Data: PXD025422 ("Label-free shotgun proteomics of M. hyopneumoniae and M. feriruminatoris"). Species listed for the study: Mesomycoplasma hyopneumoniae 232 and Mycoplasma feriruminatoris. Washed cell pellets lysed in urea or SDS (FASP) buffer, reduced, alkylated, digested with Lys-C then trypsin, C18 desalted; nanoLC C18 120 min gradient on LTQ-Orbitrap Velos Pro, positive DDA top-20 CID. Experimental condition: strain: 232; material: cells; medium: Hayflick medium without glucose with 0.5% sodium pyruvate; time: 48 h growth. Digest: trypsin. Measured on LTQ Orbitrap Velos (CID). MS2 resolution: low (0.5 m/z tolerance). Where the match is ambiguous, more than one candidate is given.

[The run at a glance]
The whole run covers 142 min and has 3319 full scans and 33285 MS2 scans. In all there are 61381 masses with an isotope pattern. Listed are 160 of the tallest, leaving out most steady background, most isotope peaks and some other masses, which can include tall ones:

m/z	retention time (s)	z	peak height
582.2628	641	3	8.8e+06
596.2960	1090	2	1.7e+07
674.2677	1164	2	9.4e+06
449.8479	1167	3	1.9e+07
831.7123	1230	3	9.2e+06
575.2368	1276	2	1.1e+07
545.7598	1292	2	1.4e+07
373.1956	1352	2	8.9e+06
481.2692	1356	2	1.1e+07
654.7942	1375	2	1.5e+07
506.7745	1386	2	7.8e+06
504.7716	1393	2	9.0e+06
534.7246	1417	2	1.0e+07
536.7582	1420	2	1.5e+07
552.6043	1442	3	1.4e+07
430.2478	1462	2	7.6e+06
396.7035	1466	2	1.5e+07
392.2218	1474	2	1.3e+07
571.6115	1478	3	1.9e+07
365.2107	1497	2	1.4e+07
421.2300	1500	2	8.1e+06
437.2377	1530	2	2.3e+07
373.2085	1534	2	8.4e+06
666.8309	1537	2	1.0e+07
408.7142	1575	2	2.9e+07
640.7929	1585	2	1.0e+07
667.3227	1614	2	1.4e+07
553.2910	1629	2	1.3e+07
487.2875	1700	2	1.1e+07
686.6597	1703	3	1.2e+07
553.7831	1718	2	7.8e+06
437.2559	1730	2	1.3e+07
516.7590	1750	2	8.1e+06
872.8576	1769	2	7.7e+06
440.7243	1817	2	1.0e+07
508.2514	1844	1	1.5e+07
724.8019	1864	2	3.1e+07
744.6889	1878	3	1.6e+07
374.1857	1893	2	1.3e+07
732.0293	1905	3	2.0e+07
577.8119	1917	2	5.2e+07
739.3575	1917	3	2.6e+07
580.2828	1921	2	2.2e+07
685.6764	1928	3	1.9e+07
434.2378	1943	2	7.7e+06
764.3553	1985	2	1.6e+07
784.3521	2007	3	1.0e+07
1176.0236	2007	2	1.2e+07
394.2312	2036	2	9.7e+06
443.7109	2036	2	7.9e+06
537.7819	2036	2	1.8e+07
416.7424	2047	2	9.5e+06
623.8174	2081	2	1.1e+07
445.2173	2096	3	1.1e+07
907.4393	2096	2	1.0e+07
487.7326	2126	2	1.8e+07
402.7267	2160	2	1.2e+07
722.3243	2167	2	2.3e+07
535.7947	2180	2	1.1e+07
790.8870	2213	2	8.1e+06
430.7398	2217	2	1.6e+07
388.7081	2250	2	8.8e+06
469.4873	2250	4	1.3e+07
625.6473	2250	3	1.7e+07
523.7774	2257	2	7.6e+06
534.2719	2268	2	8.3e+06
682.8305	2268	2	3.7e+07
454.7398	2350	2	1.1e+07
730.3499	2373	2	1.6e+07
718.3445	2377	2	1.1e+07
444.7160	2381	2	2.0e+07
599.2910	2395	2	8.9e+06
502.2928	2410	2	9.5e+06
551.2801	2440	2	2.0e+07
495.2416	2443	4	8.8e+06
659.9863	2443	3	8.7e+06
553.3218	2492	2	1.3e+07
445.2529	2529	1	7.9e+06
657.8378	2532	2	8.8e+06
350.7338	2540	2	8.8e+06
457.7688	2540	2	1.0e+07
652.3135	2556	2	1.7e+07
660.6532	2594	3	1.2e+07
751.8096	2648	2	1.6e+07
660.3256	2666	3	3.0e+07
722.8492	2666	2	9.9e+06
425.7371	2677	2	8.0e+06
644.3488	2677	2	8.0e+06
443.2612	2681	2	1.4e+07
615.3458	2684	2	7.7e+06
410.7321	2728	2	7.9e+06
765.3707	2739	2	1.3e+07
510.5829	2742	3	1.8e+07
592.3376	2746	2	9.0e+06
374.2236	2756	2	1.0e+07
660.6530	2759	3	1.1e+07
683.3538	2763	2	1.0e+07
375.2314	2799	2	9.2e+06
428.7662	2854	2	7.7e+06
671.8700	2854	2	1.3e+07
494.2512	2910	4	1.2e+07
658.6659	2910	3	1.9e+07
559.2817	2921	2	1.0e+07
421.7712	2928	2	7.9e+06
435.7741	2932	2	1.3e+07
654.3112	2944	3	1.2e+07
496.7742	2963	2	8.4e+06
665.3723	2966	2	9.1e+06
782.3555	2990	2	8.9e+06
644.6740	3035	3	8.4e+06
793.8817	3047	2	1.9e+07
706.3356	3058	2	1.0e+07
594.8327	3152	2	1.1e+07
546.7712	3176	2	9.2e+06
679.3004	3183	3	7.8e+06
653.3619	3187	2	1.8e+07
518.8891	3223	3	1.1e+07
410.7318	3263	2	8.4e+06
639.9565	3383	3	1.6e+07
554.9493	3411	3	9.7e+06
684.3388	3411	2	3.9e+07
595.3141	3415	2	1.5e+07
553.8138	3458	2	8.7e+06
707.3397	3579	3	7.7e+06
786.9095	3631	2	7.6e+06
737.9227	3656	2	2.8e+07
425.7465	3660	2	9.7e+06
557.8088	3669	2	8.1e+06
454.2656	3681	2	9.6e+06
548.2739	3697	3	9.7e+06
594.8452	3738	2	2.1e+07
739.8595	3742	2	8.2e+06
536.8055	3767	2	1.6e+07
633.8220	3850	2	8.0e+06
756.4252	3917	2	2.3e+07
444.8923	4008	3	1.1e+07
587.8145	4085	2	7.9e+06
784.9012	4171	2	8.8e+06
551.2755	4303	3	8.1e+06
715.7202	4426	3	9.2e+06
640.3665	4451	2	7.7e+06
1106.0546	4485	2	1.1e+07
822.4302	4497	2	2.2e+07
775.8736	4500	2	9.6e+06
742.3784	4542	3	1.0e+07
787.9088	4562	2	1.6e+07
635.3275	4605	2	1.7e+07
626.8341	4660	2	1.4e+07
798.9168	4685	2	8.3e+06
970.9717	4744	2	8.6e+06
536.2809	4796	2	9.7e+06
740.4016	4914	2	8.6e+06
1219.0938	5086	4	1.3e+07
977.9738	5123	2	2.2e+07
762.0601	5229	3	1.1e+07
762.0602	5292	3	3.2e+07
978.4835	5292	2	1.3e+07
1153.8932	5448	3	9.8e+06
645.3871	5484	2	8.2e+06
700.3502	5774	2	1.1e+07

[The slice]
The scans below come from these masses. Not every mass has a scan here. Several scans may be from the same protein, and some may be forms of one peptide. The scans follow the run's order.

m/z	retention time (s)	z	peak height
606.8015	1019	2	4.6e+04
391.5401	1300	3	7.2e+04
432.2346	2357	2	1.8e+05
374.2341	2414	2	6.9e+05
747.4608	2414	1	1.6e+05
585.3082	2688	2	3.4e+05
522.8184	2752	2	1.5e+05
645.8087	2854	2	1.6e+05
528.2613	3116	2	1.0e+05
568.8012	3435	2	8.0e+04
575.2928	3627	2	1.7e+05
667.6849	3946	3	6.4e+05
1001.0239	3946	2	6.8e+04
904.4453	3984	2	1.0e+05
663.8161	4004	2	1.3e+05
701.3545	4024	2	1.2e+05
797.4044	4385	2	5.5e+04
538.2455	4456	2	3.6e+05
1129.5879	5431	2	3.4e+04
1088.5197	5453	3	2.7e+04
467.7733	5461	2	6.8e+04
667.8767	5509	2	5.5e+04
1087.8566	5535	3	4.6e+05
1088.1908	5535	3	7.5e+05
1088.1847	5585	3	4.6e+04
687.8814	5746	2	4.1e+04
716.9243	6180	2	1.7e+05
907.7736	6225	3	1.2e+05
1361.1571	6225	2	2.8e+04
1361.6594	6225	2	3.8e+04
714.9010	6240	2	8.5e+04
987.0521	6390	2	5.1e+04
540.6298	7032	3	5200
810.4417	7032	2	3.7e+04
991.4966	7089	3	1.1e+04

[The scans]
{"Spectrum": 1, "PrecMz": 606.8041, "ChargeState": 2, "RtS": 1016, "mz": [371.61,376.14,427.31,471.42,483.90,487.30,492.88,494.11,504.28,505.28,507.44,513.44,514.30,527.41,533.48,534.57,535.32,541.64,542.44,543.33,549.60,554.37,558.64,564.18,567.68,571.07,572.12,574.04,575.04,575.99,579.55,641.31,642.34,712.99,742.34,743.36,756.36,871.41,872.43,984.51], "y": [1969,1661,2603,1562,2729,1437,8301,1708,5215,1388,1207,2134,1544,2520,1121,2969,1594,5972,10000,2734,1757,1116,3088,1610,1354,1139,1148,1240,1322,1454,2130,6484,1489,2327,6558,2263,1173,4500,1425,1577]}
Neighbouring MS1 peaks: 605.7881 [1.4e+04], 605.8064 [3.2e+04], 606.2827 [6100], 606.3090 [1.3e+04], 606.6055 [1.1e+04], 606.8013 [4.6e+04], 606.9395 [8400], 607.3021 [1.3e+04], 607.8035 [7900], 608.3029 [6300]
Suggested sequence: EVIETHQNSR, near certain, 99%
From: RAP domain-containing protein (mhp067, Q601Y4, Mesomycoplasma hyopneumoniae)
Peaks accounted for:
y3 376.14
y8^2 492.88
y4 504.28
y4 13C 505.28
y9^2 542.44
b5-18 554.37
y5 641.31
y5 13C 642.34
y6 742.34
y6 13C 743.36
y7 871.41
y7 13C 872.43
y8 984.51

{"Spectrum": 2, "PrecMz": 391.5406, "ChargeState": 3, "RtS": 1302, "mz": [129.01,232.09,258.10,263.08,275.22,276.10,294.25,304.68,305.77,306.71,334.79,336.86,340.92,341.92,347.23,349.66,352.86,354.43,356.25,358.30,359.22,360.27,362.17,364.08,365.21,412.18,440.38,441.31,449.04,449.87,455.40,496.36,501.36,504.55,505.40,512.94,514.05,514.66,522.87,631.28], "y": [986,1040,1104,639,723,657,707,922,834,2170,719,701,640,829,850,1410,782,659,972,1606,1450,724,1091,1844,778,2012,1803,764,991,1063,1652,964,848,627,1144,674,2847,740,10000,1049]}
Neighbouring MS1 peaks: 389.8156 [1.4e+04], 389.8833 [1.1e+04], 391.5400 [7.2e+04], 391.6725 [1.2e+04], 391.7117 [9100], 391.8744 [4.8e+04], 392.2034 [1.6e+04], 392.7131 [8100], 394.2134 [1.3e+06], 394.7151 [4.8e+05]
Suggested sequence: KFEENLHQK, near certain, 99%
From: RAP domain-containing protein (mhp067, Q601Y4, Mesomycoplasma hyopneumoniae)
Peaks accounted for:
y2-17 or b2-18 258.10
y4^2 263.08
y2 275.22
y3 412.18
b8^2 or y8-18^2 514.05
y8^2 522.87

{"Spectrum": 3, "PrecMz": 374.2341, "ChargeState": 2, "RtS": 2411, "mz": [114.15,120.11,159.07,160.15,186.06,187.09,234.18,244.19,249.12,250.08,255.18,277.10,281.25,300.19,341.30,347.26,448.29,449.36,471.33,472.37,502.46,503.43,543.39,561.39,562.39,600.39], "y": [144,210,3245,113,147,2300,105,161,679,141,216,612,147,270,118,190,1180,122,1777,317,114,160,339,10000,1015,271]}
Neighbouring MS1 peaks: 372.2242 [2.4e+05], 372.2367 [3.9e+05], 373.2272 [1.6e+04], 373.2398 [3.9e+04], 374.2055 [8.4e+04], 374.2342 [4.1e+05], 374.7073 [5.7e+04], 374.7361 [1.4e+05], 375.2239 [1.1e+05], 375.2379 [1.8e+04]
Suggested sequence: SVLTISK, near certain, 98%
From: Transcriptional regulator (mhp101, Q601V0, Mesomycoplasma hyopneumoniae)
Peaks accounted for:
a2 159.07
b2 187.09
y2 234.18
b3 300.19
y3 347.26
y4 448.29
y4 13C 449.36
y5-18 543.39
y5 561.39
y5 13C 562.39

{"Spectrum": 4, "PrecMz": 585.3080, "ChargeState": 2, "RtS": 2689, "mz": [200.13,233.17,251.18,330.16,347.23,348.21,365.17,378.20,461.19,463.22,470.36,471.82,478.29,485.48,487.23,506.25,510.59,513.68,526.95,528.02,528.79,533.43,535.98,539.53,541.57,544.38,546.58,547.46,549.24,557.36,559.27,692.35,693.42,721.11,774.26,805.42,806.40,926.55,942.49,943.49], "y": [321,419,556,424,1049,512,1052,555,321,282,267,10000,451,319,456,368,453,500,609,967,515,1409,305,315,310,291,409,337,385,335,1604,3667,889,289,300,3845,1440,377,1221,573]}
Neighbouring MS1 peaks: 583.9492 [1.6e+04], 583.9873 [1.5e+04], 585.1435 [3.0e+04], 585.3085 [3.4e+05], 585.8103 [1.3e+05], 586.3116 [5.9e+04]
Suggested sequence: NLHLNSLC[Carbamidomethyl]AK, near certain, 99%
From: Transcriptional regulator (mhp101, Q601V0, Mesomycoplasma hyopneumoniae)
Peaks accounted for:
b3-18 347.23
b3 365.17
y3 378.20
b4-17 461.19
y8^2 471.82
b4 478.29
y6 692.35
y6 13C 693.42
y7 805.42
y7 13C 806.40
y8 942.49
y8 13C 943.49

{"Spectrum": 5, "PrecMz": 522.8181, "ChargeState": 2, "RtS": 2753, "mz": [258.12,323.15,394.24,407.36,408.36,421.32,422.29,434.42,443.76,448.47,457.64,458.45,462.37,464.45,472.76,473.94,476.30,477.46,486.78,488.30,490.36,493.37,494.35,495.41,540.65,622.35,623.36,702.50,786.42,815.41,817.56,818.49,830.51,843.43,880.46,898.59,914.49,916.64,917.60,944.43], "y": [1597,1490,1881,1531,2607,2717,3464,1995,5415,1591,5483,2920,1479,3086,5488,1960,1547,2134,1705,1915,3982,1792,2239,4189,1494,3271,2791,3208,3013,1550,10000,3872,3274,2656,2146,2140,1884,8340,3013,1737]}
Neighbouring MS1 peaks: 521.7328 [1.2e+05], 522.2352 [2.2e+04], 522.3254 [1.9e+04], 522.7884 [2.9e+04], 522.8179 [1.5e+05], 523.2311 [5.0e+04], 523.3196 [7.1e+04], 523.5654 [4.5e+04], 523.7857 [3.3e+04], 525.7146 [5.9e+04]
Suggested sequence: KVDSILLEK, toss-up, 60%
From: RAP domain-containing protein (mhp067, Q601Y4, Mesomycoplasma hyopneumoniae), if the peptide is right
Peaks accounted for:
y2-18 258.12
y6 702.50
y7 817.56
y7 13C 818.49
b8-18 880.46
b8 898.59
y8 916.64
y8 13C 917.60

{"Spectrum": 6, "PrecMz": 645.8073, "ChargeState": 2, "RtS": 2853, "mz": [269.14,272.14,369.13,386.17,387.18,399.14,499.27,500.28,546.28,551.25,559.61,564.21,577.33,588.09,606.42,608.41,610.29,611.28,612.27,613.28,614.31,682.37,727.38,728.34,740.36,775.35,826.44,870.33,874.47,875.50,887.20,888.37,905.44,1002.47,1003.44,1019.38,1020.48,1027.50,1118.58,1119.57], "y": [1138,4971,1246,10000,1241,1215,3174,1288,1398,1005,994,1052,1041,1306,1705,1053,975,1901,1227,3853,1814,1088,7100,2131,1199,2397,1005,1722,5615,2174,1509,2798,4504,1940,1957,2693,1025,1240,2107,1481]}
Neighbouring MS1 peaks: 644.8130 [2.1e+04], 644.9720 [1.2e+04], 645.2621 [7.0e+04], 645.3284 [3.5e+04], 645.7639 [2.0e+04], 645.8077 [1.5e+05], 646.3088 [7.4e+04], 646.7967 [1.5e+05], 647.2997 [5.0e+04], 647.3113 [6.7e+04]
Suggested sequence: TADEFNNINPR, near certain, 99%
From: RAP domain-containing protein (mhp067, Q601Y4, Mesomycoplasma hyopneumoniae)
Peaks accounted for:
y2 272.14
y3-17 369.13
y3 386.17
y3 13C 387.18
b4-18 399.14
y4 499.27
y4 13C 500.28
b5-18 546.28
b5 564.21
y5 613.28
y5 13C 614.31
y6 727.38
y6 13C 728.34
b7-17 775.35
y7 874.47
y7 13C 875.50
b8-17 888.37
b8 905.44
b9-17 1002.47
y8 1003.44
b9 1019.38
b9 13C 1020.48
y9 1118.58
y9 13C 1119.57

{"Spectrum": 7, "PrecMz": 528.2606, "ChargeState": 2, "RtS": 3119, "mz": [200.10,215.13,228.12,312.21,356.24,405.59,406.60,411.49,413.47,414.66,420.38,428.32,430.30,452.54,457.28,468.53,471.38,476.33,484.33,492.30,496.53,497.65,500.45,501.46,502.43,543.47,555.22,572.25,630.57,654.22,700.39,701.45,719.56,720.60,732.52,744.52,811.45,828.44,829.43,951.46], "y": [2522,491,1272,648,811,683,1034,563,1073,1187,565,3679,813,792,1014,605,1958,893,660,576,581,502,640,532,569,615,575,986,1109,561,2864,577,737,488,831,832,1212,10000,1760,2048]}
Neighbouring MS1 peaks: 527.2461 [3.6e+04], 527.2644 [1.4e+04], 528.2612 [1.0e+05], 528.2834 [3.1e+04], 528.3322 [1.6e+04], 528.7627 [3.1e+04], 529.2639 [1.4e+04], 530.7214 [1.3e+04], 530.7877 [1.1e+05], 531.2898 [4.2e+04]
Suggested sequence: NIQQDFYK, near certain, 99%
From: RAP domain-containing protein (mhp067, Q601Y4, Mesomycoplasma hyopneumoniae)
Peaks accounted for:
a2 200.10
b2 228.12
b3 356.24
y6^2 414.66
y3 457.28
y7^2 471.38
b4 484.33
y4-17 555.22
y4 572.25
y5 700.39
y5 13C 701.45
y6-17 811.45
y6 828.44
y6 13C 829.43

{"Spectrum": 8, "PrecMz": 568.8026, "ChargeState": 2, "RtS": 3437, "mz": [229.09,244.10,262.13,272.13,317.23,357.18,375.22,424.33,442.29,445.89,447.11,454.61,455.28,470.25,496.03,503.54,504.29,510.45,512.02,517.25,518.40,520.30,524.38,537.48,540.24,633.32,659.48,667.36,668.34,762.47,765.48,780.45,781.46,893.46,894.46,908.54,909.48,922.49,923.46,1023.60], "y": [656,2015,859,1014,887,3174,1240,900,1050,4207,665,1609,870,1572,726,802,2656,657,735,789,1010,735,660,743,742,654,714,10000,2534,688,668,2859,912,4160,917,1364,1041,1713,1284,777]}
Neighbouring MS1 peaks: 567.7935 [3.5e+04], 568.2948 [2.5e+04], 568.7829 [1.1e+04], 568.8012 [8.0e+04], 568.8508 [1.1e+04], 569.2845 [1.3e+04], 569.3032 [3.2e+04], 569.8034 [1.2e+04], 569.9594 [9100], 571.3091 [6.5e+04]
Suggested sequence: IDQIYEISR, near certain, 99%
From: RAP domain-containing protein (mhp067, Q601Y4, Mesomycoplasma hyopneumoniae)
Peaks accounted for:
b2 229.09
y2-18 244.10
y2 262.13
b3 357.18
y3 375.22
a4 442.29
y7-18^2 445.89
b4 470.25
y4 504.29
b5 633.32
y5 667.36
y5 13C 668.34
y6 780.45
y6 13C 781.46
y7 908.54
y8 1023.60

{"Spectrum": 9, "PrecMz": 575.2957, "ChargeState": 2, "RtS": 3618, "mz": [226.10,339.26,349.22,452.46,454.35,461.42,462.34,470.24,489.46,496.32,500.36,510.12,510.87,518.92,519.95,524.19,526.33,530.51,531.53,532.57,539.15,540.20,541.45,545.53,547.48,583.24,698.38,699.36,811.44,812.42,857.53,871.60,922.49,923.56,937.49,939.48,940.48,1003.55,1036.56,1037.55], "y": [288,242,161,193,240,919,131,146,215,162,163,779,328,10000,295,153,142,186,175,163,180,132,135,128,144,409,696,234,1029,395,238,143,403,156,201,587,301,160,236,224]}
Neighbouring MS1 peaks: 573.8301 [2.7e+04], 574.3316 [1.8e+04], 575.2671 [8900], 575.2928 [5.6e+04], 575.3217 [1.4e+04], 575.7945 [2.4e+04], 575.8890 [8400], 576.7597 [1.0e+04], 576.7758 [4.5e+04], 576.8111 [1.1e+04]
Suggested sequence: IPQIDSFSDK, very likely, 95%
From: RAP domain-containing protein (mhp067, Q601Y4, Mesomycoplasma hyopneumoniae)
Peaks accounted for:
b3 339.26
y3 349.22
y8-18^2 461.42
y4 496.32
y9^2 518.92
y5 583.24
y6 698.38
y6 13C 699.36
y7 811.44
y7 13C 812.42
y8-17 922.49
y8-17 13C 923.56
y8 939.48
y8 13C 940.48
b9 1003.55
y9 1036.56

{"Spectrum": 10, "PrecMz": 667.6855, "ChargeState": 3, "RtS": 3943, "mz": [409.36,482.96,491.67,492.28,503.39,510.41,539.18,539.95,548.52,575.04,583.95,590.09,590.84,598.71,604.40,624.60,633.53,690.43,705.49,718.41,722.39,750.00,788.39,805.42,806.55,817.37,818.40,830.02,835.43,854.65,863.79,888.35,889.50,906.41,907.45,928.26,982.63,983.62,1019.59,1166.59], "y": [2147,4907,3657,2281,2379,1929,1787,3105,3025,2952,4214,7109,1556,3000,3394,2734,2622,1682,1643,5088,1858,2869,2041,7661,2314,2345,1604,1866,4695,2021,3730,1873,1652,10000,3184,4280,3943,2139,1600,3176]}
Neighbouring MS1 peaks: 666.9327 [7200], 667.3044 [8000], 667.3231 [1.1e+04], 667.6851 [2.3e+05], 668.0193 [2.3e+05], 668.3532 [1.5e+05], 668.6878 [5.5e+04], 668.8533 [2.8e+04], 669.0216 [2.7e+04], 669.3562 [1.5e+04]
Suggested sequence: QHQINTIFITSNTNLEK, near certain, 99%
From: Transcriptional regulator (mhp101, Q601V0, Mesomycoplasma hyopneumoniae)
Peaks accounted for:
b8-18^2 482.96
b8^2 491.67
y4 503.39
y9^2 510.41
b9^2 548.52
y10-18^2 575.04
y10^2 583.95
b10^2 598.71
y5 604.40
b11-18^2 633.53
b12-18^2 690.43
y6 718.41
b6 722.39
b13^2 750.00
y7-17 788.39
y7 805.42
y7 13C 806.55
b7-18 817.37
b7 835.43
b15-18^2 854.65
b15^2 863.79
y8 906.41
y8 13C 907.45
b16^2 928.26
b8 982.63
b8 13C 983.62
y9 1019.59
y10 1166.59

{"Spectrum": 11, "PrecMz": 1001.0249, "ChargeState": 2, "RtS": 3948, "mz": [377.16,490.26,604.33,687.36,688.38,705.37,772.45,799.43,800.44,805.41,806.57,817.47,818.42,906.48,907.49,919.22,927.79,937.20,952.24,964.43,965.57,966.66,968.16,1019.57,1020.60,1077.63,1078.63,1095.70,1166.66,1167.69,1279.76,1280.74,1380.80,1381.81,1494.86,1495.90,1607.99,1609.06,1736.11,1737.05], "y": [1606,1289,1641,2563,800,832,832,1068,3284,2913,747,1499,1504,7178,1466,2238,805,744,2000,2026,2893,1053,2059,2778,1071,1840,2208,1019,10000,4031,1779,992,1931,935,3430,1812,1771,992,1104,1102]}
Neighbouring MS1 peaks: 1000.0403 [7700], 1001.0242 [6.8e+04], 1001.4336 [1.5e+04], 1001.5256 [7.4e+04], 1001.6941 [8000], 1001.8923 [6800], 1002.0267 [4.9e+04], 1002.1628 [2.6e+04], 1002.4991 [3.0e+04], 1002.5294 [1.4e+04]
Same neutral mass as scan 10, at another charge and at about the same time. Shared peaks include that scan's y7, y8, y9 and y10.
Suggested sequence: QHQINTIFITSNTNLEK, near certain, 99%
From: Transcriptional regulator (mhp101, Q601V0, Mesomycoplasma hyopneumoniae)
Peaks accounted for:
b3-17 377.16
b4-17 490.26
y5 or b5-17 604.33
b6-17 705.37
y7 805.41
y7 13C 806.57
b7-18 817.47
b7-17 818.42
y8 906.48
y8 13C 907.49
y16^2 937.20
b8-17 965.57
b8-17 13C 966.66
y9 1019.57
y9 13C 1020.60
b9-18 1077.63
b9-17 1078.63
b9 1095.70
y10 1166.66
y10 13C 1167.69
y11 1279.76
y11 13C 1280.74
y12 1380.80
y12 13C 1381.81
y13 1494.86
y13 13C 1495.90
y14 1607.99
y14 13C 1609.06
y15 1736.11
y15 13C 1737.05

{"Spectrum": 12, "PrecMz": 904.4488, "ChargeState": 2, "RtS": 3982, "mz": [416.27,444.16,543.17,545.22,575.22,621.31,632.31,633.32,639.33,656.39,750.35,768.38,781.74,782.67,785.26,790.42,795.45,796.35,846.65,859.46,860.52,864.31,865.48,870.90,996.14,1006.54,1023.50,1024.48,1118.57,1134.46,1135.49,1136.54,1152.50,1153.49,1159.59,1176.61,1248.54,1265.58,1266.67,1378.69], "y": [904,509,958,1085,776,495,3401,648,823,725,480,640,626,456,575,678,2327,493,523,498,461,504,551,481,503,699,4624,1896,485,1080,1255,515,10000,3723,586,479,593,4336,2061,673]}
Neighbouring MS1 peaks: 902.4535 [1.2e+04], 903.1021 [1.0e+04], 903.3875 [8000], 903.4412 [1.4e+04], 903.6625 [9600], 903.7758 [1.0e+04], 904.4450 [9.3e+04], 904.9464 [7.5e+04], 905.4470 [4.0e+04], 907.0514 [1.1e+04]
Suggested sequence: VESNLIENNYSELQR, near certain, 99%
From: RAP domain-containing protein (mhp067, Q601Y4, Mesomycoplasma hyopneumoniae)
Peaks accounted for:
y3 416.27
b5 543.17
y4 545.22
y5 632.31
b6-17 639.33
b6 656.39
b7-17 768.38
b7 785.26
y13^2 790.42
y6 795.45
y6 13C 796.35
y8-17 1006.54
y8 1023.50
y8 13C 1024.48
y9-18 1134.46
y9-17 1135.49
y9-17 13C 1136.54
y9 1152.50
y9 13C 1153.49
b10-17 1159.59
b10 1176.61
y10-17 1248.54
y10 1265.58
y10 13C 1266.67
y11 1378.69

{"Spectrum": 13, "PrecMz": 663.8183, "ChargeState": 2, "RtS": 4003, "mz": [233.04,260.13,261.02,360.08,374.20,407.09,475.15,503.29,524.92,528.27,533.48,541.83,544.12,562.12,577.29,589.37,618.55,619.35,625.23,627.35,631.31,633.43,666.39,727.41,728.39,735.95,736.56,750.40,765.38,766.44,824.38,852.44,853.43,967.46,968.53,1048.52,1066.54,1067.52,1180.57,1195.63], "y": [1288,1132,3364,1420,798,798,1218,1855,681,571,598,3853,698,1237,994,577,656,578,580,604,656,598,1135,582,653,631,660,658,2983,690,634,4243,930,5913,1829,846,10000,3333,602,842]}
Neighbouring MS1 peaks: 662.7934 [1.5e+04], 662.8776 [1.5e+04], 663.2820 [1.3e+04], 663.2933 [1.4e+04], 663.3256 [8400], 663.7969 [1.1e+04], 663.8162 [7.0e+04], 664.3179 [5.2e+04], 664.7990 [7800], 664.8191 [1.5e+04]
Suggested sequence: MEVDSVYENLK, near certain, 99%
From: RAP domain-containing protein (mhp067, Q601Y4, Mesomycoplasma hyopneumoniae)
Peaks accounted for:
a2 233.04
y2 260.13
b2 261.02
b3 360.08
y3 374.20
b4 475.15
y4 503.29
y9-18^2 524.92
b5-18 544.12
b5 562.12
y10-18^2 589.37
y5 666.39
y6 765.38
y6 13C 766.44
b7 824.38
y7 852.44
y7 13C 853.43
y8 967.46
y8 13C 968.53
y9-18 1048.52
y9 1066.54
y9 13C 1067.52
b10 1180.57
y10 1195.63

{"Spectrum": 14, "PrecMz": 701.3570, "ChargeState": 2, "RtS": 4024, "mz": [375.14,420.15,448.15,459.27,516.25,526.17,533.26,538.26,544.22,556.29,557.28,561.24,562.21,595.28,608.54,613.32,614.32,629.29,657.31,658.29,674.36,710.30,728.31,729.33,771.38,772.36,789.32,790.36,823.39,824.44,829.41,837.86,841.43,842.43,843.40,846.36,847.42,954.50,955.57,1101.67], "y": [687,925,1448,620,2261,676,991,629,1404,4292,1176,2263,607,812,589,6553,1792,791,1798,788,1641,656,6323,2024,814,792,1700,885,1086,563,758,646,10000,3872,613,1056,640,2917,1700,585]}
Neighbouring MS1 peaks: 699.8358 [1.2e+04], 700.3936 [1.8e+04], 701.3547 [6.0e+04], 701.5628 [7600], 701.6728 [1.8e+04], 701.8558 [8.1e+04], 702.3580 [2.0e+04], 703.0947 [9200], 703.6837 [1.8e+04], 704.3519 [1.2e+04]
Suggested sequence: GENFILDGPPGTGK, near certain, 99%
From: RAP domain-containing protein (mhp067, Q601Y4, Mesomycoplasma hyopneumoniae)
Peaks accounted for:
a4 420.15
b4 448.15
y5 459.27
a5 533.26
y6-18 538.26
b5-17 544.22
y6 556.29
y6 13C 557.28
b5 561.24
b5 13C 562.21
y7-18 595.28
y12^2 608.54
y7 613.32
y7 13C 614.32
b6-17 657.31
b6-17 13C 658.29
b6 674.36
y8-18 710.30
y8 728.31
y8 13C 729.33
b7-18 771.38
b7 789.32
b7 13C 790.36
y9-18 823.39
b8-17 829.41
y9 841.43
y9 13C 842.43
b8 846.36
b8 13C 847.42
y10 954.50
y10 13C 955.57
y11 1101.67

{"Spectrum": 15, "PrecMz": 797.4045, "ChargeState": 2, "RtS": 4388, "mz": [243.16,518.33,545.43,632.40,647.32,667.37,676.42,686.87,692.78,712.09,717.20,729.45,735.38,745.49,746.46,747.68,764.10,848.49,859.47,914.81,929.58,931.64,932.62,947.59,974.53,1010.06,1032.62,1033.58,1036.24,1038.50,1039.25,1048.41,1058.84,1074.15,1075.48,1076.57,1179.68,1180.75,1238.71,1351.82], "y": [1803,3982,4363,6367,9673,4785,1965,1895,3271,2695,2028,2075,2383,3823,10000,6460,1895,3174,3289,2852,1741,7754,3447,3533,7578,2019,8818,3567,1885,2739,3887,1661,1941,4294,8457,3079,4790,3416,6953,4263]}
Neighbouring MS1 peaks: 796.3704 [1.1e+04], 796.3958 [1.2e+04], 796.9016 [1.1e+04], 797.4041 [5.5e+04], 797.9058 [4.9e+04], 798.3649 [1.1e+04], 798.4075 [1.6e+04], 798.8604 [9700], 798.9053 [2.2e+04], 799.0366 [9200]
Suggested sequence: IEIYTDLVENQEK, near certain, 99%
From: RAP domain-containing protein (mhp067, Q601Y4, Mesomycoplasma hyopneumoniae)
Peaks accounted for:
b2 243.16
y4 518.33
y5 647.32
y11^2 676.42
y6-17 729.45
b6 735.38
y6 746.46
b7 848.49
y7 859.47
b8-18 929.58
b8 947.59
y8 974.53
y9 1075.48
y10 1238.71
y11 1351.82

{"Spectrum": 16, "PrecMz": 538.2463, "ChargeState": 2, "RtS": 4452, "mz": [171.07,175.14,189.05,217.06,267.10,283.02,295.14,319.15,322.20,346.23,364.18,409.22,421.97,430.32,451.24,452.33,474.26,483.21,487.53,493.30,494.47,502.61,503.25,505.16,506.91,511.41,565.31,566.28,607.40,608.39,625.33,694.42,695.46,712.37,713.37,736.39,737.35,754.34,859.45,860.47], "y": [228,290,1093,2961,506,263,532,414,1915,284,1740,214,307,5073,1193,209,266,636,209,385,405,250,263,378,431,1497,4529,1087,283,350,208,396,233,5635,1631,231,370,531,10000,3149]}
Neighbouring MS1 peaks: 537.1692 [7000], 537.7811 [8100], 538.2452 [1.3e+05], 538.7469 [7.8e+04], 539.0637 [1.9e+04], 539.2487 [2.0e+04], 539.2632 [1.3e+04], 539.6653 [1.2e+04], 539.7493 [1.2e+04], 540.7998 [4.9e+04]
Suggested sequence: SEFFNEFR, near certain, 99%
From: Transcriptional regulator (mhp101, Q601V0, Mesomycoplasma hyopneumoniae)
Peaks accounted for:
y1 175.14
a2 189.05
b2 217.06
y2 322.20
b3-18 346.23
b3 364.18
y6^2 430.32
y3 451.24
y3 13C 452.33
a4 483.21
b4-18 493.30
b4 511.41
y4 565.31
y4 13C 566.28
b5-18 607.40
b5-17 608.39
b5 625.33
y5-18 694.42
y5-18 13C 695.46
y5 712.37
y5 13C 713.37
b6-18 736.39
b6-17 737.35
b6 754.34
y6 859.45
y6 13C 860.47

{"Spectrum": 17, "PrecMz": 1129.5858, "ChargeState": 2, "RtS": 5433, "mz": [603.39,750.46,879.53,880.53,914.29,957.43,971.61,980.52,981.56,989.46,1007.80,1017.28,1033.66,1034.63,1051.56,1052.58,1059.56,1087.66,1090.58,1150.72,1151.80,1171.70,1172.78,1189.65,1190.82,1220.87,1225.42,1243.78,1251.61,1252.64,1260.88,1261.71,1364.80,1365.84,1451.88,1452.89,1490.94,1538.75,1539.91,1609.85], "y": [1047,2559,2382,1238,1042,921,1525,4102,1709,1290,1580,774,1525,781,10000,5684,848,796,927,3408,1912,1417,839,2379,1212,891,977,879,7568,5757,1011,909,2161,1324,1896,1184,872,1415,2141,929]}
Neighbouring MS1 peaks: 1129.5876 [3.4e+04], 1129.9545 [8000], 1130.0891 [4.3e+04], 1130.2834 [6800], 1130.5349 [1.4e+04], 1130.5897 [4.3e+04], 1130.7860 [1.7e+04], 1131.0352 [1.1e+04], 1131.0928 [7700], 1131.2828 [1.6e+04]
Suggested sequence: IITYGTASSITVATEFSNNLR, near certain, 99%
From: Transcriptional regulator (mhp101, Q601V0, Mesomycoplasma hyopneumoniae)
Peaks accounted for:
y5 603.39
y6 750.46
y7 879.53
y7 13C 880.53
y8 980.52
y8 13C 981.56
y19-18^2 or b10 1007.80
y9-18 1033.66
y9 1051.56
y9 13C 1052.58
b11-18 1090.58
y10 1150.72
y10 13C 1151.80
b12-18 1189.65
b12-18 13C 1190.82
y11 1251.61
y11 13C 1252.64
y12 1364.80
y12 13C 1365.84
y13 1451.88
y13 13C 1452.89
y14 1538.75
y15 1609.85

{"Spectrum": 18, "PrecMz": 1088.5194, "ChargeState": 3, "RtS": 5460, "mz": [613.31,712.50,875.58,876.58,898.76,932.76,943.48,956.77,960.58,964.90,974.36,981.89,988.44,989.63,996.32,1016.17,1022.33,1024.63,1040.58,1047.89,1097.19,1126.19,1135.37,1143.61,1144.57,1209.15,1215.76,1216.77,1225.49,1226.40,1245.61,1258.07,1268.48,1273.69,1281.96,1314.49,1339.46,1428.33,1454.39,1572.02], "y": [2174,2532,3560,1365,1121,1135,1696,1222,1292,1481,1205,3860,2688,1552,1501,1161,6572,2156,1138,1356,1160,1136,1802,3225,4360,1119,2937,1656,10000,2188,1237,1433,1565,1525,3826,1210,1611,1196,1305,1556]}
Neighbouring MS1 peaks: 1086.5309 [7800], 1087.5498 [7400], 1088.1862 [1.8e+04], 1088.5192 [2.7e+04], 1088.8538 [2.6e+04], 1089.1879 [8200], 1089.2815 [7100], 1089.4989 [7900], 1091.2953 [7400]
Suggested sequence: LDEDNNLYNEN[Deamidated]DQIENINLLYVHSIEK with an M+1 precursor, toss-up, 45%; or LDEDNNLYNEN[Deamidated]DQIENIN[Deamidated]LLYVHSIEK, long shot, 5%; or LDEDNNLYNEN[Deamidated]DQIEN[Deamidated]INLLYVHSIEK, long shot, 5%
From: Transcriptional regulator (mhp101, Q601V0, Mesomycoplasma hyopneumoniae), if the peptide is right
Peaks accounted for, taking the likeliest candidate:
y5 613.31
y6 712.50
y7 875.58
y7 13C 876.58
y16^2 964.90
y8 988.44
y8 13C 989.63
y17^2 1022.33
b17^2 1024.63
y19^2 1143.61
y10 1215.76
y10 13C 1216.77
y20^2 1225.49
y21^2 1281.96
y13 1572.02

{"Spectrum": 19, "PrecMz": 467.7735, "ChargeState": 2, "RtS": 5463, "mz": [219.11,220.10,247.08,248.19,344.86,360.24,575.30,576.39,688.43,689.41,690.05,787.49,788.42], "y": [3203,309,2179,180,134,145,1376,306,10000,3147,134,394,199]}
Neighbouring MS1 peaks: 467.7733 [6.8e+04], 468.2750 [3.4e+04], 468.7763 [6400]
Suggested sequence: FVIEWLK, near certain, 99%
From: Transcriptional regulator (mhp101, Q601V0, Mesomycoplasma hyopneumoniae)
Peaks accounted for:
a2 219.11
b2 247.08
b3 360.24
y4 575.30
y4 13C 576.39
y5 688.43
y5 13C 689.41
y6 787.49
b6 788.42

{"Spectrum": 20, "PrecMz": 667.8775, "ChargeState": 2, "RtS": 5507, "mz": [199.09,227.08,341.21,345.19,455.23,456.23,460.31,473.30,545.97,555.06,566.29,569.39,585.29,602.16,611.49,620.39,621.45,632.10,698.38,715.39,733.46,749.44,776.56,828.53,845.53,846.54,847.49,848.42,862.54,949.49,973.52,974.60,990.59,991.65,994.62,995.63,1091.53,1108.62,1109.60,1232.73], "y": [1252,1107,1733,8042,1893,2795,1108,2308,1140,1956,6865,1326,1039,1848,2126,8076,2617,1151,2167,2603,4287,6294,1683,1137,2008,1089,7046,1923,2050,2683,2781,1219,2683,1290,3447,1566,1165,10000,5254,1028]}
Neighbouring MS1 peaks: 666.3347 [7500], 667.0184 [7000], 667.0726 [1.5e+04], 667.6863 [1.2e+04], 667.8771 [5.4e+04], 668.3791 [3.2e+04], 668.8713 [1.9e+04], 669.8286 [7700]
Suggested sequence: LINFNLFQPTK, near certain, 99%
From: RAP domain-containing protein (mhp067, Q601Y4, Mesomycoplasma hyopneumoniae)
Peaks accounted for:
a2 199.09
b2 227.08
b3 341.21
y3 345.19
y4-18 455.23
y4-17 456.23
a4 460.31
y4 473.30
y9-18^2 545.97
y9^2 555.06
b5-17 585.29
y10^2 611.49
y5 620.39
y5 13C 621.45
b6-17 698.38
b6 715.39
y6 733.46
b7-17 845.53
b7-17 13C 846.54
y7 847.49
y7 13C 848.42
b7 862.54
b8-17 973.52
b8-17 13C 974.60
b8 990.59
b8 13C 991.65
y8 994.62
y8 13C 995.63
y9-17 1091.53
y9 1108.62
y9 13C 1109.60

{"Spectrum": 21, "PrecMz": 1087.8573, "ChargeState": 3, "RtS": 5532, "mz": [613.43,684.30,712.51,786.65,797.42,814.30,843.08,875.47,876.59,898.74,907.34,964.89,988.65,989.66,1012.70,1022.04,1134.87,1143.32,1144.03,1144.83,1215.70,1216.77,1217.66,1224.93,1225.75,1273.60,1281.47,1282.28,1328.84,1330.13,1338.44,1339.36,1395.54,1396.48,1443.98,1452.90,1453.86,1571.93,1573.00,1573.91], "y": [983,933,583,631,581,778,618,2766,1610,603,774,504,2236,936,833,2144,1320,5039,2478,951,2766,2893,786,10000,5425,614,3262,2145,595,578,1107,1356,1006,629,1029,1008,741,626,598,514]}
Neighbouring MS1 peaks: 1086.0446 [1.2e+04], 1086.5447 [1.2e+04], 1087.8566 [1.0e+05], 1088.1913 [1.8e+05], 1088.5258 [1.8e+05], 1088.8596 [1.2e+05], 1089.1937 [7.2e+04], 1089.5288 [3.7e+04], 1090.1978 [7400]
Suggested sequence: LDEDNNLYNENDQIENINLLYVHSIEK, near certain, 99%
From: Transcriptional regulator (mhp101, Q601V0, Mesomycoplasma hyopneumoniae)
Peaks accounted for:
y5 613.43
b6-17 684.30
y6 712.51
y13^2 786.65
b7-17 797.42
b7 814.30
y14^2 843.08
y7 875.47
y7 13C 876.59
y15^2 907.34
y16^2 964.89
y8 988.65
y8 13C 989.66
y17-18^2 1012.70
y19^2 1143.32
y10 1215.70
y20^2 1224.93
y21^2 1281.47
y11 1328.84
y22^2 1338.44
y23^2 1395.54
y24-18^2 1443.98
y24^2 1452.90
y13 1571.93
y13 13C 1573.00

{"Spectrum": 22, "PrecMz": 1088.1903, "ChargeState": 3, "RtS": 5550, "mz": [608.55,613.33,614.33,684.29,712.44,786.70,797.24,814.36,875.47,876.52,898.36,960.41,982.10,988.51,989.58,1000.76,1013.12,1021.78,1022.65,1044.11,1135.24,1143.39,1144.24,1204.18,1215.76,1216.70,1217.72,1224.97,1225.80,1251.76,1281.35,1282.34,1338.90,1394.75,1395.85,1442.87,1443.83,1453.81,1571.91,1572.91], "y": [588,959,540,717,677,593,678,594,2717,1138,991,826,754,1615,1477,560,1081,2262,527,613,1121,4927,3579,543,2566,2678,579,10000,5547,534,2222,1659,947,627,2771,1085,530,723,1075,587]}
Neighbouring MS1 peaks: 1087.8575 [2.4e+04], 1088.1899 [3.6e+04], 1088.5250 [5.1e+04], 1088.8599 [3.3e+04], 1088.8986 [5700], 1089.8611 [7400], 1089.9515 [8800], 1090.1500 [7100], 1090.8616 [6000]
Suggested sequence: LDEDNNLYN[Deamidated]ENDQIENINLLYVHSIEK, long shot, 20%; or LDEDNNLYNENDQIEN[Deamidated]INLLYVHSIEK, long shot, 15%; or LDEDNNLYNENDQIENIN[Deamidated]LLYVHSIEK, long shot, 15%; or LDEDNNLYNENDQIENINLLYVHSIEK with an M+1 precursor, long shot, 15%
From: Transcriptional regulator (mhp101, Q601V0, Mesomycoplasma hyopneumoniae), if the peptide is right
Peaks accounted for, taking the likeliest candidate:
y10^2 608.55
y5 613.33
b6-17 684.29
y6 712.44
y13^2 786.70
b7 814.36
y7 875.47
y7 13C 876.52
b8-17 960.41
y8 988.51
y17^2 1021.78
y19^2 1143.39
y10 1215.76
y20^2 1224.97
y22^2 1338.90
y23^2 1395.85
y12 1442.87
y12 13C 1443.83
y13 1571.91
y13 13C 1572.91

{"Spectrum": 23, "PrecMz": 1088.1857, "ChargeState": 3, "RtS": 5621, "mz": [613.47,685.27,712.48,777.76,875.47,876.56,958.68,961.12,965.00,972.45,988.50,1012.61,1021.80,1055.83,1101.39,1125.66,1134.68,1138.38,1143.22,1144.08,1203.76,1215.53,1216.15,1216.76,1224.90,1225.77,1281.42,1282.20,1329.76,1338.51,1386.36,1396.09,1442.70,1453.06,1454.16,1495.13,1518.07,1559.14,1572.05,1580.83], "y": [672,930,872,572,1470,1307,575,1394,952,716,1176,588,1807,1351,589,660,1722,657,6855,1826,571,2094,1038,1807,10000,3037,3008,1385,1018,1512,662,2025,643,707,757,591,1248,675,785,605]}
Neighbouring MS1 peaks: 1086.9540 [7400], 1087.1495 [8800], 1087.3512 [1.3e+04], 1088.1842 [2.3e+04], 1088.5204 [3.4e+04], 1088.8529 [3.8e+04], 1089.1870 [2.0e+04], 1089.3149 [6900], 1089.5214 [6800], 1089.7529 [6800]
Suggested sequence: LDEDNN[Deamidated]LYNENDQIENINLLYVHSIEK, long shot, 30%; or LDEDNNLYNENDQIENIN[Deamidated]LLYVHSIEK, long shot, 15%; or LDEDN[Deamidated]NLYNENDQIENINLLYVHSIEK, long shot, 15%; or LDEDNNLYNEN[Deamidated]DQIENINLLYVHSIEK, long shot, 10%
From: Transcriptional regulator (mhp101, Q601V0, Mesomycoplasma hyopneumoniae), if the peptide is right
Peaks accounted for, taking the likeliest candidate:
y5 613.47
b6-17 685.27
y6 712.48
y7 875.47
y16^2 965.00
y8 988.50
y17^2 1021.80
b19^2 1138.38
y19^2 1143.22
y10 1215.53
y20^2 1224.90
y21^2 1281.42
y22-18^2 1329.76
y22^2 1338.51
y23^2 1396.09
y12 1442.70
y24^2 1453.06
y25^2 1518.07
b26^2 1559.14
y13 1572.05

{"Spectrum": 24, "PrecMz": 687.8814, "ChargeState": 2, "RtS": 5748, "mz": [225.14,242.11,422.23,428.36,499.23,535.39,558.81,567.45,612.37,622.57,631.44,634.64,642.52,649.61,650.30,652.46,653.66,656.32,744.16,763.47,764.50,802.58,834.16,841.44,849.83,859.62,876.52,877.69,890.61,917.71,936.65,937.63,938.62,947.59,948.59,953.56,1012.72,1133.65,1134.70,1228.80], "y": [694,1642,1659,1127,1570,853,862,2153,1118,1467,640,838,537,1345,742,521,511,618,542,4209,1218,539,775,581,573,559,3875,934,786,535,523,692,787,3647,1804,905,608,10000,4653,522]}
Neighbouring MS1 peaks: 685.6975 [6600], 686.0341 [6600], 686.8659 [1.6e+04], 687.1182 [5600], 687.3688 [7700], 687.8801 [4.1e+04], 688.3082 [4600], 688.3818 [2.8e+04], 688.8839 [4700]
Suggested sequence: IQWALNNLFQK, near certain, 99%
From: RAP domain-containing protein (mhp067, Q601Y4, Mesomycoplasma hyopneumoniae)
Peaks accounted for:
b2-17 225.14
b2 242.11
y3 422.23
b3 428.36
b4 499.23
y4 535.39
y9^2 567.45
b5 612.37
y6 763.47
y6 13C 764.50
y7-17 859.62
y7 876.52
y7 13C 877.69
b8-17 936.65
y8 947.59
y8 13C 948.59
b8 953.56
y9 1133.65
y9 13C 1134.70
b10 1228.80

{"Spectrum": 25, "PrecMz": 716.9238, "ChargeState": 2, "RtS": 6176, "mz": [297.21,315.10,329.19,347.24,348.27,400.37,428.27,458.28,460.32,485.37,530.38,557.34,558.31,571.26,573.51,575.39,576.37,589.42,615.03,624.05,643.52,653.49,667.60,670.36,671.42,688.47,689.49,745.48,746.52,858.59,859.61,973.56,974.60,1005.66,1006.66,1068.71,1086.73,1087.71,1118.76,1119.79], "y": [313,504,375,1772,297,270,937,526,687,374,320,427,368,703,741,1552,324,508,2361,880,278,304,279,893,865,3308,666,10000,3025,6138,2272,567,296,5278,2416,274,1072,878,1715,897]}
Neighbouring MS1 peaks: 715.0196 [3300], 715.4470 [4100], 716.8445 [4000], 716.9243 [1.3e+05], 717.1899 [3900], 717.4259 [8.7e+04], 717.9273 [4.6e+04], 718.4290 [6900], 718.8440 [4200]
Suggested sequence: VSQLFIGDLISLK, near certain, 99%
From: Transcriptional regulator (mhp101, Q601V0, Mesomycoplasma hyopneumoniae)
Peaks accounted for:
b3-18 297.21
b3 315.10
y3-18 329.19
y3 347.24
a4 400.37
b4 428.27
y4 460.32
b5-18 557.34
y5 573.51
b5 575.39
b5 13C 576.37
y11-18^2 615.03
y11^2 624.05
y12^2 667.60
b6-18 670.36
y6 688.47
y6 13C 689.49
y7 745.48
y7 13C 746.52
y8 858.59
y8 13C 859.61
b9 973.56
b9 13C 974.60
y9 1005.66
y9 13C 1006.66
b10-18 1068.71
b10 1086.73
b10 13C 1087.71
y10 1118.76
y10 13C 1119.79

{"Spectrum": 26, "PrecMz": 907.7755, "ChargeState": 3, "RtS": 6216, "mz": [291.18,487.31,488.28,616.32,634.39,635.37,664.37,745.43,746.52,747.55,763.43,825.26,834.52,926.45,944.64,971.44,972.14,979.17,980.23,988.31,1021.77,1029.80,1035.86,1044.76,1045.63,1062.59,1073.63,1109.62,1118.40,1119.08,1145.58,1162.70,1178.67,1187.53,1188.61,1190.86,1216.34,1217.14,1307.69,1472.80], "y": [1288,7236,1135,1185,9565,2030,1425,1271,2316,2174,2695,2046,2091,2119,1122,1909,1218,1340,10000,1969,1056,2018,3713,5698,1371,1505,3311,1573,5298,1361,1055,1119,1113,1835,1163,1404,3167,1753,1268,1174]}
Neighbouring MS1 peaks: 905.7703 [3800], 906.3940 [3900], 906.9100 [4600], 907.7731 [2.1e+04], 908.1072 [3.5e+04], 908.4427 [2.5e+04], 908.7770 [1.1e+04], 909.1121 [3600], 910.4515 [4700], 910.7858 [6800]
Suggested sequence: NSFSEVVYFDTLEQNNSIFPVGSK, near certain, 99%
From: Transcriptional regulator (mhp101, Q601V0, Mesomycoplasma hyopneumoniae)
Peaks accounted for:
y3 291.18
y5 487.31
y5 13C 488.28
y6-18 616.32
y6 634.39
y6 13C 635.37
b6 664.37
b7-18 745.43
b7 763.43
y15^2 825.26
y8 834.52
b8 926.45
b16^2 944.64
b17-18^2 979.17
y17^2 980.23
b17^2 988.31
y18^2 1029.80
b18-18^2 1035.86
b18^2 1044.76
y10 1062.59
b9 1073.63
b19^2 1118.40
y21^2 1187.53
y11 1190.86
b21^2 1216.34

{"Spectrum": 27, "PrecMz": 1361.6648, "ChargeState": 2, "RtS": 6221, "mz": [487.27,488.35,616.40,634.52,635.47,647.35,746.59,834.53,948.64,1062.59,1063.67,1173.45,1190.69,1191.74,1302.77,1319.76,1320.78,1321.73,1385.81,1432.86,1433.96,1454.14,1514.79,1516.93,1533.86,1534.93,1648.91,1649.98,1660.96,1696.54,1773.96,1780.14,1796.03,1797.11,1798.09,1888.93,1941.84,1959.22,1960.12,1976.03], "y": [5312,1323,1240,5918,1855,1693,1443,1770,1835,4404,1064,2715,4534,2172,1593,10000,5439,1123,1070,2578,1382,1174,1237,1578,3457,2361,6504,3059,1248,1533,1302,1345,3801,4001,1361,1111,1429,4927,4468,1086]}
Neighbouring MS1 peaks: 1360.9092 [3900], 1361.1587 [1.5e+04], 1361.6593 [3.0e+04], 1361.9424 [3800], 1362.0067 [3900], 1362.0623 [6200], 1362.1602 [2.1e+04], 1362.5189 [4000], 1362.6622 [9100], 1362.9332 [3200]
Suggested sequence: NSFSEVVYFDTLEQNNSIFPVGSK with an M+1 precursor, likely, 80%; or N[Deamidated]SFSEVVYFDTLEQNNSIFPVGSK, long shot, 20%
From: Transcriptional regulator (mhp101, Q601V0, Mesomycoplasma hyopneumoniae)
Peaks accounted for, taking the likeliest candidate:
y5 487.27
y5 13C 488.35
y6-18 616.40
y6 634.52
y6 13C 635.47
b6-17 647.35
y8 834.53
y9 948.64
y10 1062.59
y10 13C 1063.67
y11 1190.69
y11 13C 1191.74
y12-17 1302.77
y12 1319.76
y12 13C 1320.78
b12-17 1385.81
y13 1432.86
y13 13C 1433.96
b13-17 1514.79
y14-17 1516.93
y14 1533.86
y14 13C 1534.93
y15 1648.91
y15 13C 1649.98
b15 1773.96
y16 1796.03
y16 13C 1797.11
y17 1959.22
y17 13C 1960.12

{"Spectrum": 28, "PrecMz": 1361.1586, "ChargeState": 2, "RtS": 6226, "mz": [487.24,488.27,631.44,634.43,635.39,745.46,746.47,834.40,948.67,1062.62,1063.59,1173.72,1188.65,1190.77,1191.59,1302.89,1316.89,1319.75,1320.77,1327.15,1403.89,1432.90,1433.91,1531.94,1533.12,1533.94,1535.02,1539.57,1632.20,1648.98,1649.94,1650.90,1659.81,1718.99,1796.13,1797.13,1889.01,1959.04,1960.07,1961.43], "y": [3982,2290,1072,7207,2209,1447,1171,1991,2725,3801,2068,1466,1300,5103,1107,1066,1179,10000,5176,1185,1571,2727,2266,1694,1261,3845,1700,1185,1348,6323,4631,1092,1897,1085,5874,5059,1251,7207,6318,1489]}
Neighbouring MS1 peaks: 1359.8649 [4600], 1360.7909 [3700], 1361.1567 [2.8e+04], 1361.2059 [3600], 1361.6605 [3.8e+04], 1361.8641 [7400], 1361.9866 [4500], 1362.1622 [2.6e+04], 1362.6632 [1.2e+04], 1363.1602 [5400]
Same neutral mass as scan 26, at another charge and at about the same time. Shared peaks include that scan's y5, y6, y8, y10 and y11.
Suggested sequence: NSFSEVVYFDTLEQNNSIFPVGSK, near certain, 99%
From: Transcriptional regulator (mhp101, Q601V0, Mesomycoplasma hyopneumoniae)
Peaks accounted for:
y5 487.24
y6 634.43
y6 13C 635.39
b7-18 745.46
y8 834.40
y9 948.67
y10 1062.62
y10 13C 1063.59
y11-17 1173.72
b10 1188.65
y11 1190.77
y11 13C 1191.59
y12 1319.75
y12 13C 1320.77
y13 1432.90
y13 13C 1433.91
b13 1531.94
b13 13C 1533.12
y14 1533.94
y14 13C 1535.02
y15 1648.98
y15 13C 1649.94
b14 1659.81
y16 1796.13
y16 13C 1797.13
y17 1959.04
y17 13C 1960.07

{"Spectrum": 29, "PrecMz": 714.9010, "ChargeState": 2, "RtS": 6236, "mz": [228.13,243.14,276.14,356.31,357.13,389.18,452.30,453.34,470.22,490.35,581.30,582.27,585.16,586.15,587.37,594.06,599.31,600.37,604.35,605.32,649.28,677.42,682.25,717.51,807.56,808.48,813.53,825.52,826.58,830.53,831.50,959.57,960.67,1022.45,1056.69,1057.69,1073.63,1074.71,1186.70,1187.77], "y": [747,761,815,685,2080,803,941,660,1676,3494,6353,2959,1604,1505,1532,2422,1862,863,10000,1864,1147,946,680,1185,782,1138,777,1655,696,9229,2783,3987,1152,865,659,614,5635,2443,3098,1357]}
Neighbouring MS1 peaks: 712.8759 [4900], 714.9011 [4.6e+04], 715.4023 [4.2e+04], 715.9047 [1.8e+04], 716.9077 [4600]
Suggested sequence: EIINELLNTLEK, near certain, 99%
From: RAP domain-containing protein (mhp067, Q601Y4, Mesomycoplasma hyopneumoniae)
Peaks accounted for:
b2 243.14
y2 276.14
b3 356.31
y3 389.18
b4-18 452.30
b4 470.22
y4 490.35
b5-18 581.30
y5-17 587.37
y10^2 594.06
b5 599.31
b5 13C 600.37
y5 604.35
y5 13C 605.32
y6 717.51
b7-18 807.56
b7-17 808.48
y7-17 813.53
b7 825.52
b7 13C 826.58
y7 830.53
y7 13C 831.50
y8 959.57
y8 13C 960.67
y9-17 1056.69
y9 1073.63
y9 13C 1074.71
y10 1186.70
y10 13C 1187.77

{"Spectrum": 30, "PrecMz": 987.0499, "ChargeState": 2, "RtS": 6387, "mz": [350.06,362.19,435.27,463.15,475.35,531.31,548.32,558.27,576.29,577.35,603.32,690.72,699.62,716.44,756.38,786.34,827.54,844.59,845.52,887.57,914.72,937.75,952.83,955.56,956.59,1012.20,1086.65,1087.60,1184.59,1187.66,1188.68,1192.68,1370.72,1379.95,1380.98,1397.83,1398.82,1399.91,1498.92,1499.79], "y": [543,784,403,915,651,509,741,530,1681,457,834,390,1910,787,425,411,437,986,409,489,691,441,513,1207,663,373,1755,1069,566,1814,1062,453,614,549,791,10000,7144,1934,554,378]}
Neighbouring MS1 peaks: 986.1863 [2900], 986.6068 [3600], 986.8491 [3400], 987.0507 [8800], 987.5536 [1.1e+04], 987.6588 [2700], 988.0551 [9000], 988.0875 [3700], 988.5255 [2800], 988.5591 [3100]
Suggested sequence: LSDFLPLTLEQLQINTK, near certain, 99%
From: RAP domain-containing protein (mhp067, Q601Y4, Mesomycoplasma hyopneumoniae)
Peaks accounted for:
y3 362.19
a4 435.27
b4 463.15
y4 475.35
a5 548.32
b5-18 558.27
b5 576.29
b5 13C 577.35
y5 603.32
y12^2 699.62
y6 716.44
b7 786.34
y7-17 827.54
y7 844.59
y7 13C 845.52
b8 887.57
y8-18 955.56
y9 1086.65
y9 13C 1087.60
y10 1187.66
y10 13C 1188.68
b12 1370.72
y12 1397.83
y12 13C 1398.82
b13 1498.92
b13 13C 1499.79

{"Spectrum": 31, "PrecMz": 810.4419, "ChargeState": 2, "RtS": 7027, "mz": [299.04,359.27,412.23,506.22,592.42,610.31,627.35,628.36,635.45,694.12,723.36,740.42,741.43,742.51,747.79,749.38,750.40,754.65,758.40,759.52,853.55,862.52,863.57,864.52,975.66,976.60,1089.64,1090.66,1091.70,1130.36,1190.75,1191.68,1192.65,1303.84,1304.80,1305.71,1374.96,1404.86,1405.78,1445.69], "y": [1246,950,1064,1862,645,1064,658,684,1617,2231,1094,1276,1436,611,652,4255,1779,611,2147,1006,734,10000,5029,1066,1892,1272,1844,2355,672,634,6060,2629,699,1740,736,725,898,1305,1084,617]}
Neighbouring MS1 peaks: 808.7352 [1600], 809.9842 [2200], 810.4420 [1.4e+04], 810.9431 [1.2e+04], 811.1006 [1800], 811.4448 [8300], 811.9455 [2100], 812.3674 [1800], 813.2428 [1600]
Suggested sequence: SQTITNIINEFLAR, near certain, 99%
From: RAP domain-containing protein (mhp067, Q601Y4, Mesomycoplasma hyopneumoniae)
Peaks accounted for:
y3 359.27
b4-18 412.23
y4 506.22
b6-18 627.35
b6-17 628.36
y5 635.45
y12-18^2 694.12
b7-18 740.42
b7-17 741.43
b7-17 13C 742.51
y6 749.38
y6 13C 750.40
b7 758.40
b7 13C 759.52
b8-18 853.55
y7 862.52
y7 13C 863.57
y8 975.66
y8 13C 976.60
y9 1089.64
y10 1190.75
y10 13C 1191.68
y11 1303.84
y11 13C 1304.80
y12 1404.86
y12 13C 1405.78
b13 1445.69

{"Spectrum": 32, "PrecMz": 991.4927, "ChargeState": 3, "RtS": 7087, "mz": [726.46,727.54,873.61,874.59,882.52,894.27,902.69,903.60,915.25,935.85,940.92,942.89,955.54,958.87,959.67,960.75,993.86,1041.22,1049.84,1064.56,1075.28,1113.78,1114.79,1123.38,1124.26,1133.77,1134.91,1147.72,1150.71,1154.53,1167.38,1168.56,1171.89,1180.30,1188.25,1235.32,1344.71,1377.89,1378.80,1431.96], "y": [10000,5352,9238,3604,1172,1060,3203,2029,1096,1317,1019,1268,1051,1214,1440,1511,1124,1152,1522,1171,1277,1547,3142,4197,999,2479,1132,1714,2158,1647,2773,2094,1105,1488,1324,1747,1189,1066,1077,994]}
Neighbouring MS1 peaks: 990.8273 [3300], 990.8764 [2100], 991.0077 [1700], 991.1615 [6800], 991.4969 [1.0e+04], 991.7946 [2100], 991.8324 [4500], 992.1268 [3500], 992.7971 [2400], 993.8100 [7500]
Suggested sequence: WYENTEEN[Deamidated]TPIYSPIFLFPVQINR with an M+1 precursor, toss-up, 40%; or WYEN[Deamidated]TEENTPIYSPIFLFPVQINR with an M+1 precursor, long shot, 30%; or WYENTEENTPIYSPIFLFPVQIN[Deamidated]R with an M+1 precursor, long shot, 10%
From: RAP domain-containing protein (mhp067, Q601Y4, Mesomycoplasma hyopneumoniae), if the peptide is right
Peaks accounted for, taking the likeliest candidate:
y6 726.46
y6 13C 727.54
y7 873.61
y7 13C 874.59
y15^2 902.69
b16^2 993.86
b17-18^2 1041.22
y18^2 1075.28
b18-18^2 1114.79
b18^2 1123.38
y9 1133.77
y9 13C 1134.91
b11 1378.80

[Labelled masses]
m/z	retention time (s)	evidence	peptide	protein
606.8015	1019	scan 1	EVIETHQNSR	mhp067
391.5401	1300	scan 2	KFEENLHQK	mhp067
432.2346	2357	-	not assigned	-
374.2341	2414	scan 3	SVLTISK	mhp101
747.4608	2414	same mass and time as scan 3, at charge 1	SVLTISK	mhp101
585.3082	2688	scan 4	NLHLNSLC[Carbamidomethyl]AK	mhp101
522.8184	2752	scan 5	KVDSILLEK (uncertain)	mhp067, if the peptide is right
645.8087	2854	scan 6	TADEFNNINPR	mhp067
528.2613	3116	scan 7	NIQQDFYK	mhp067
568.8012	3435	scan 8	IDQIYEISR	mhp067
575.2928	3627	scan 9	IPQIDSFSDK	mhp067
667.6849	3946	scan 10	QHQINTIFITSNTNLEK	mhp101
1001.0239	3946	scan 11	QHQINTIFITSNTNLEK	mhp101
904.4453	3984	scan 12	VESNLIENNYSELQR	mhp067
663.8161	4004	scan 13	MEVDSVYENLK	mhp067
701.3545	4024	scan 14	GENFILDGPPGTGK	mhp067
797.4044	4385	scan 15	IEIYTDLVENQEK	mhp067
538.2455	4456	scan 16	SEFFNEFR	mhp101
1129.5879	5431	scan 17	IITYGTASSITVATEFSNNLR	mhp101
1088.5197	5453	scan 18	LDEDNNLYNEN[Deamidated]DQIENINLLYVHSIEK with an M+1 precursor (only a guess)	mhp101, if the peptide is right
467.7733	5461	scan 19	FVIEWLK	mhp101
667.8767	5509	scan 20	LINFNLFQPTK	mhp067
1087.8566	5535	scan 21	LDEDNNLYNENDQIENINLLYVHSIEK	mhp101
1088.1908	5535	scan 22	LDEDNNLYN[Deamidated]ENDQIENINLLYVHSIEK (only a guess)	mhp101, if the peptide is right
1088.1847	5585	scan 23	LDEDNN[Deamidated]LYNENDQIENINLLYVHSIEK (only a guess)	mhp101, if the peptide is right
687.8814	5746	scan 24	IQWALNNLFQK	mhp067
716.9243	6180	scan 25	VSQLFIGDLISLK	mhp101
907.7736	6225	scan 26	NSFSEVVYFDTLEQNNSIFPVGSK	mhp101
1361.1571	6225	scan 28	NSFSEVVYFDTLEQNNSIFPVGSK	mhp101
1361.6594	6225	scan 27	NSFSEVVYFDTLEQNNSIFPVGSK with an M+1 precursor (uncertain)	mhp101
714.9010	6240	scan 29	EIINELLNTLEK	mhp067
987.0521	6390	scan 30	LSDFLPLTLEQLQINTK	mhp067
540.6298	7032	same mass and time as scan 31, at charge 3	SQTITNIINEFLAR	mhp067
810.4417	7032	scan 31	SQTITNIINEFLAR	mhp067
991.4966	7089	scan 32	WYENTEEN[Deamidated]TPIYSPIFLFPVQINR with an M+1 precursor (only a guess)	mhp067, if the peptide is right

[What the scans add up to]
- Scans 1, 2, 6, 7, 8, 9, 12, 13, 14, 15, 20, 24, 29, 30 and 31: 15 peptides of RAP domain-containing protein (mhp067, Q601Y4, Mesomycoplasma hyopneumoniae). These scans cover residues 1-11, 26-36, 82-98, 256-268, 300-310, 332-359, 401-412, 422-436, 492-502, 635-644, 787-795, 799-807, 831-838 and 895-904 of its 1566 residues. Scans 5 and 32 may belong here too.
- Scans 3, 4, 10, 11, 16, 17, 19, 21, 25, 26, 27 and 28: 9 peptides of Transcriptional regulator (mhp101, Q601V0, Mesomycoplasma hyopneumoniae). These scans cover residues 2-8, 67-100, 123-153, 191-244 and 254-261 of its 271 residues. Scans 18, 22 and 23 may belong here too.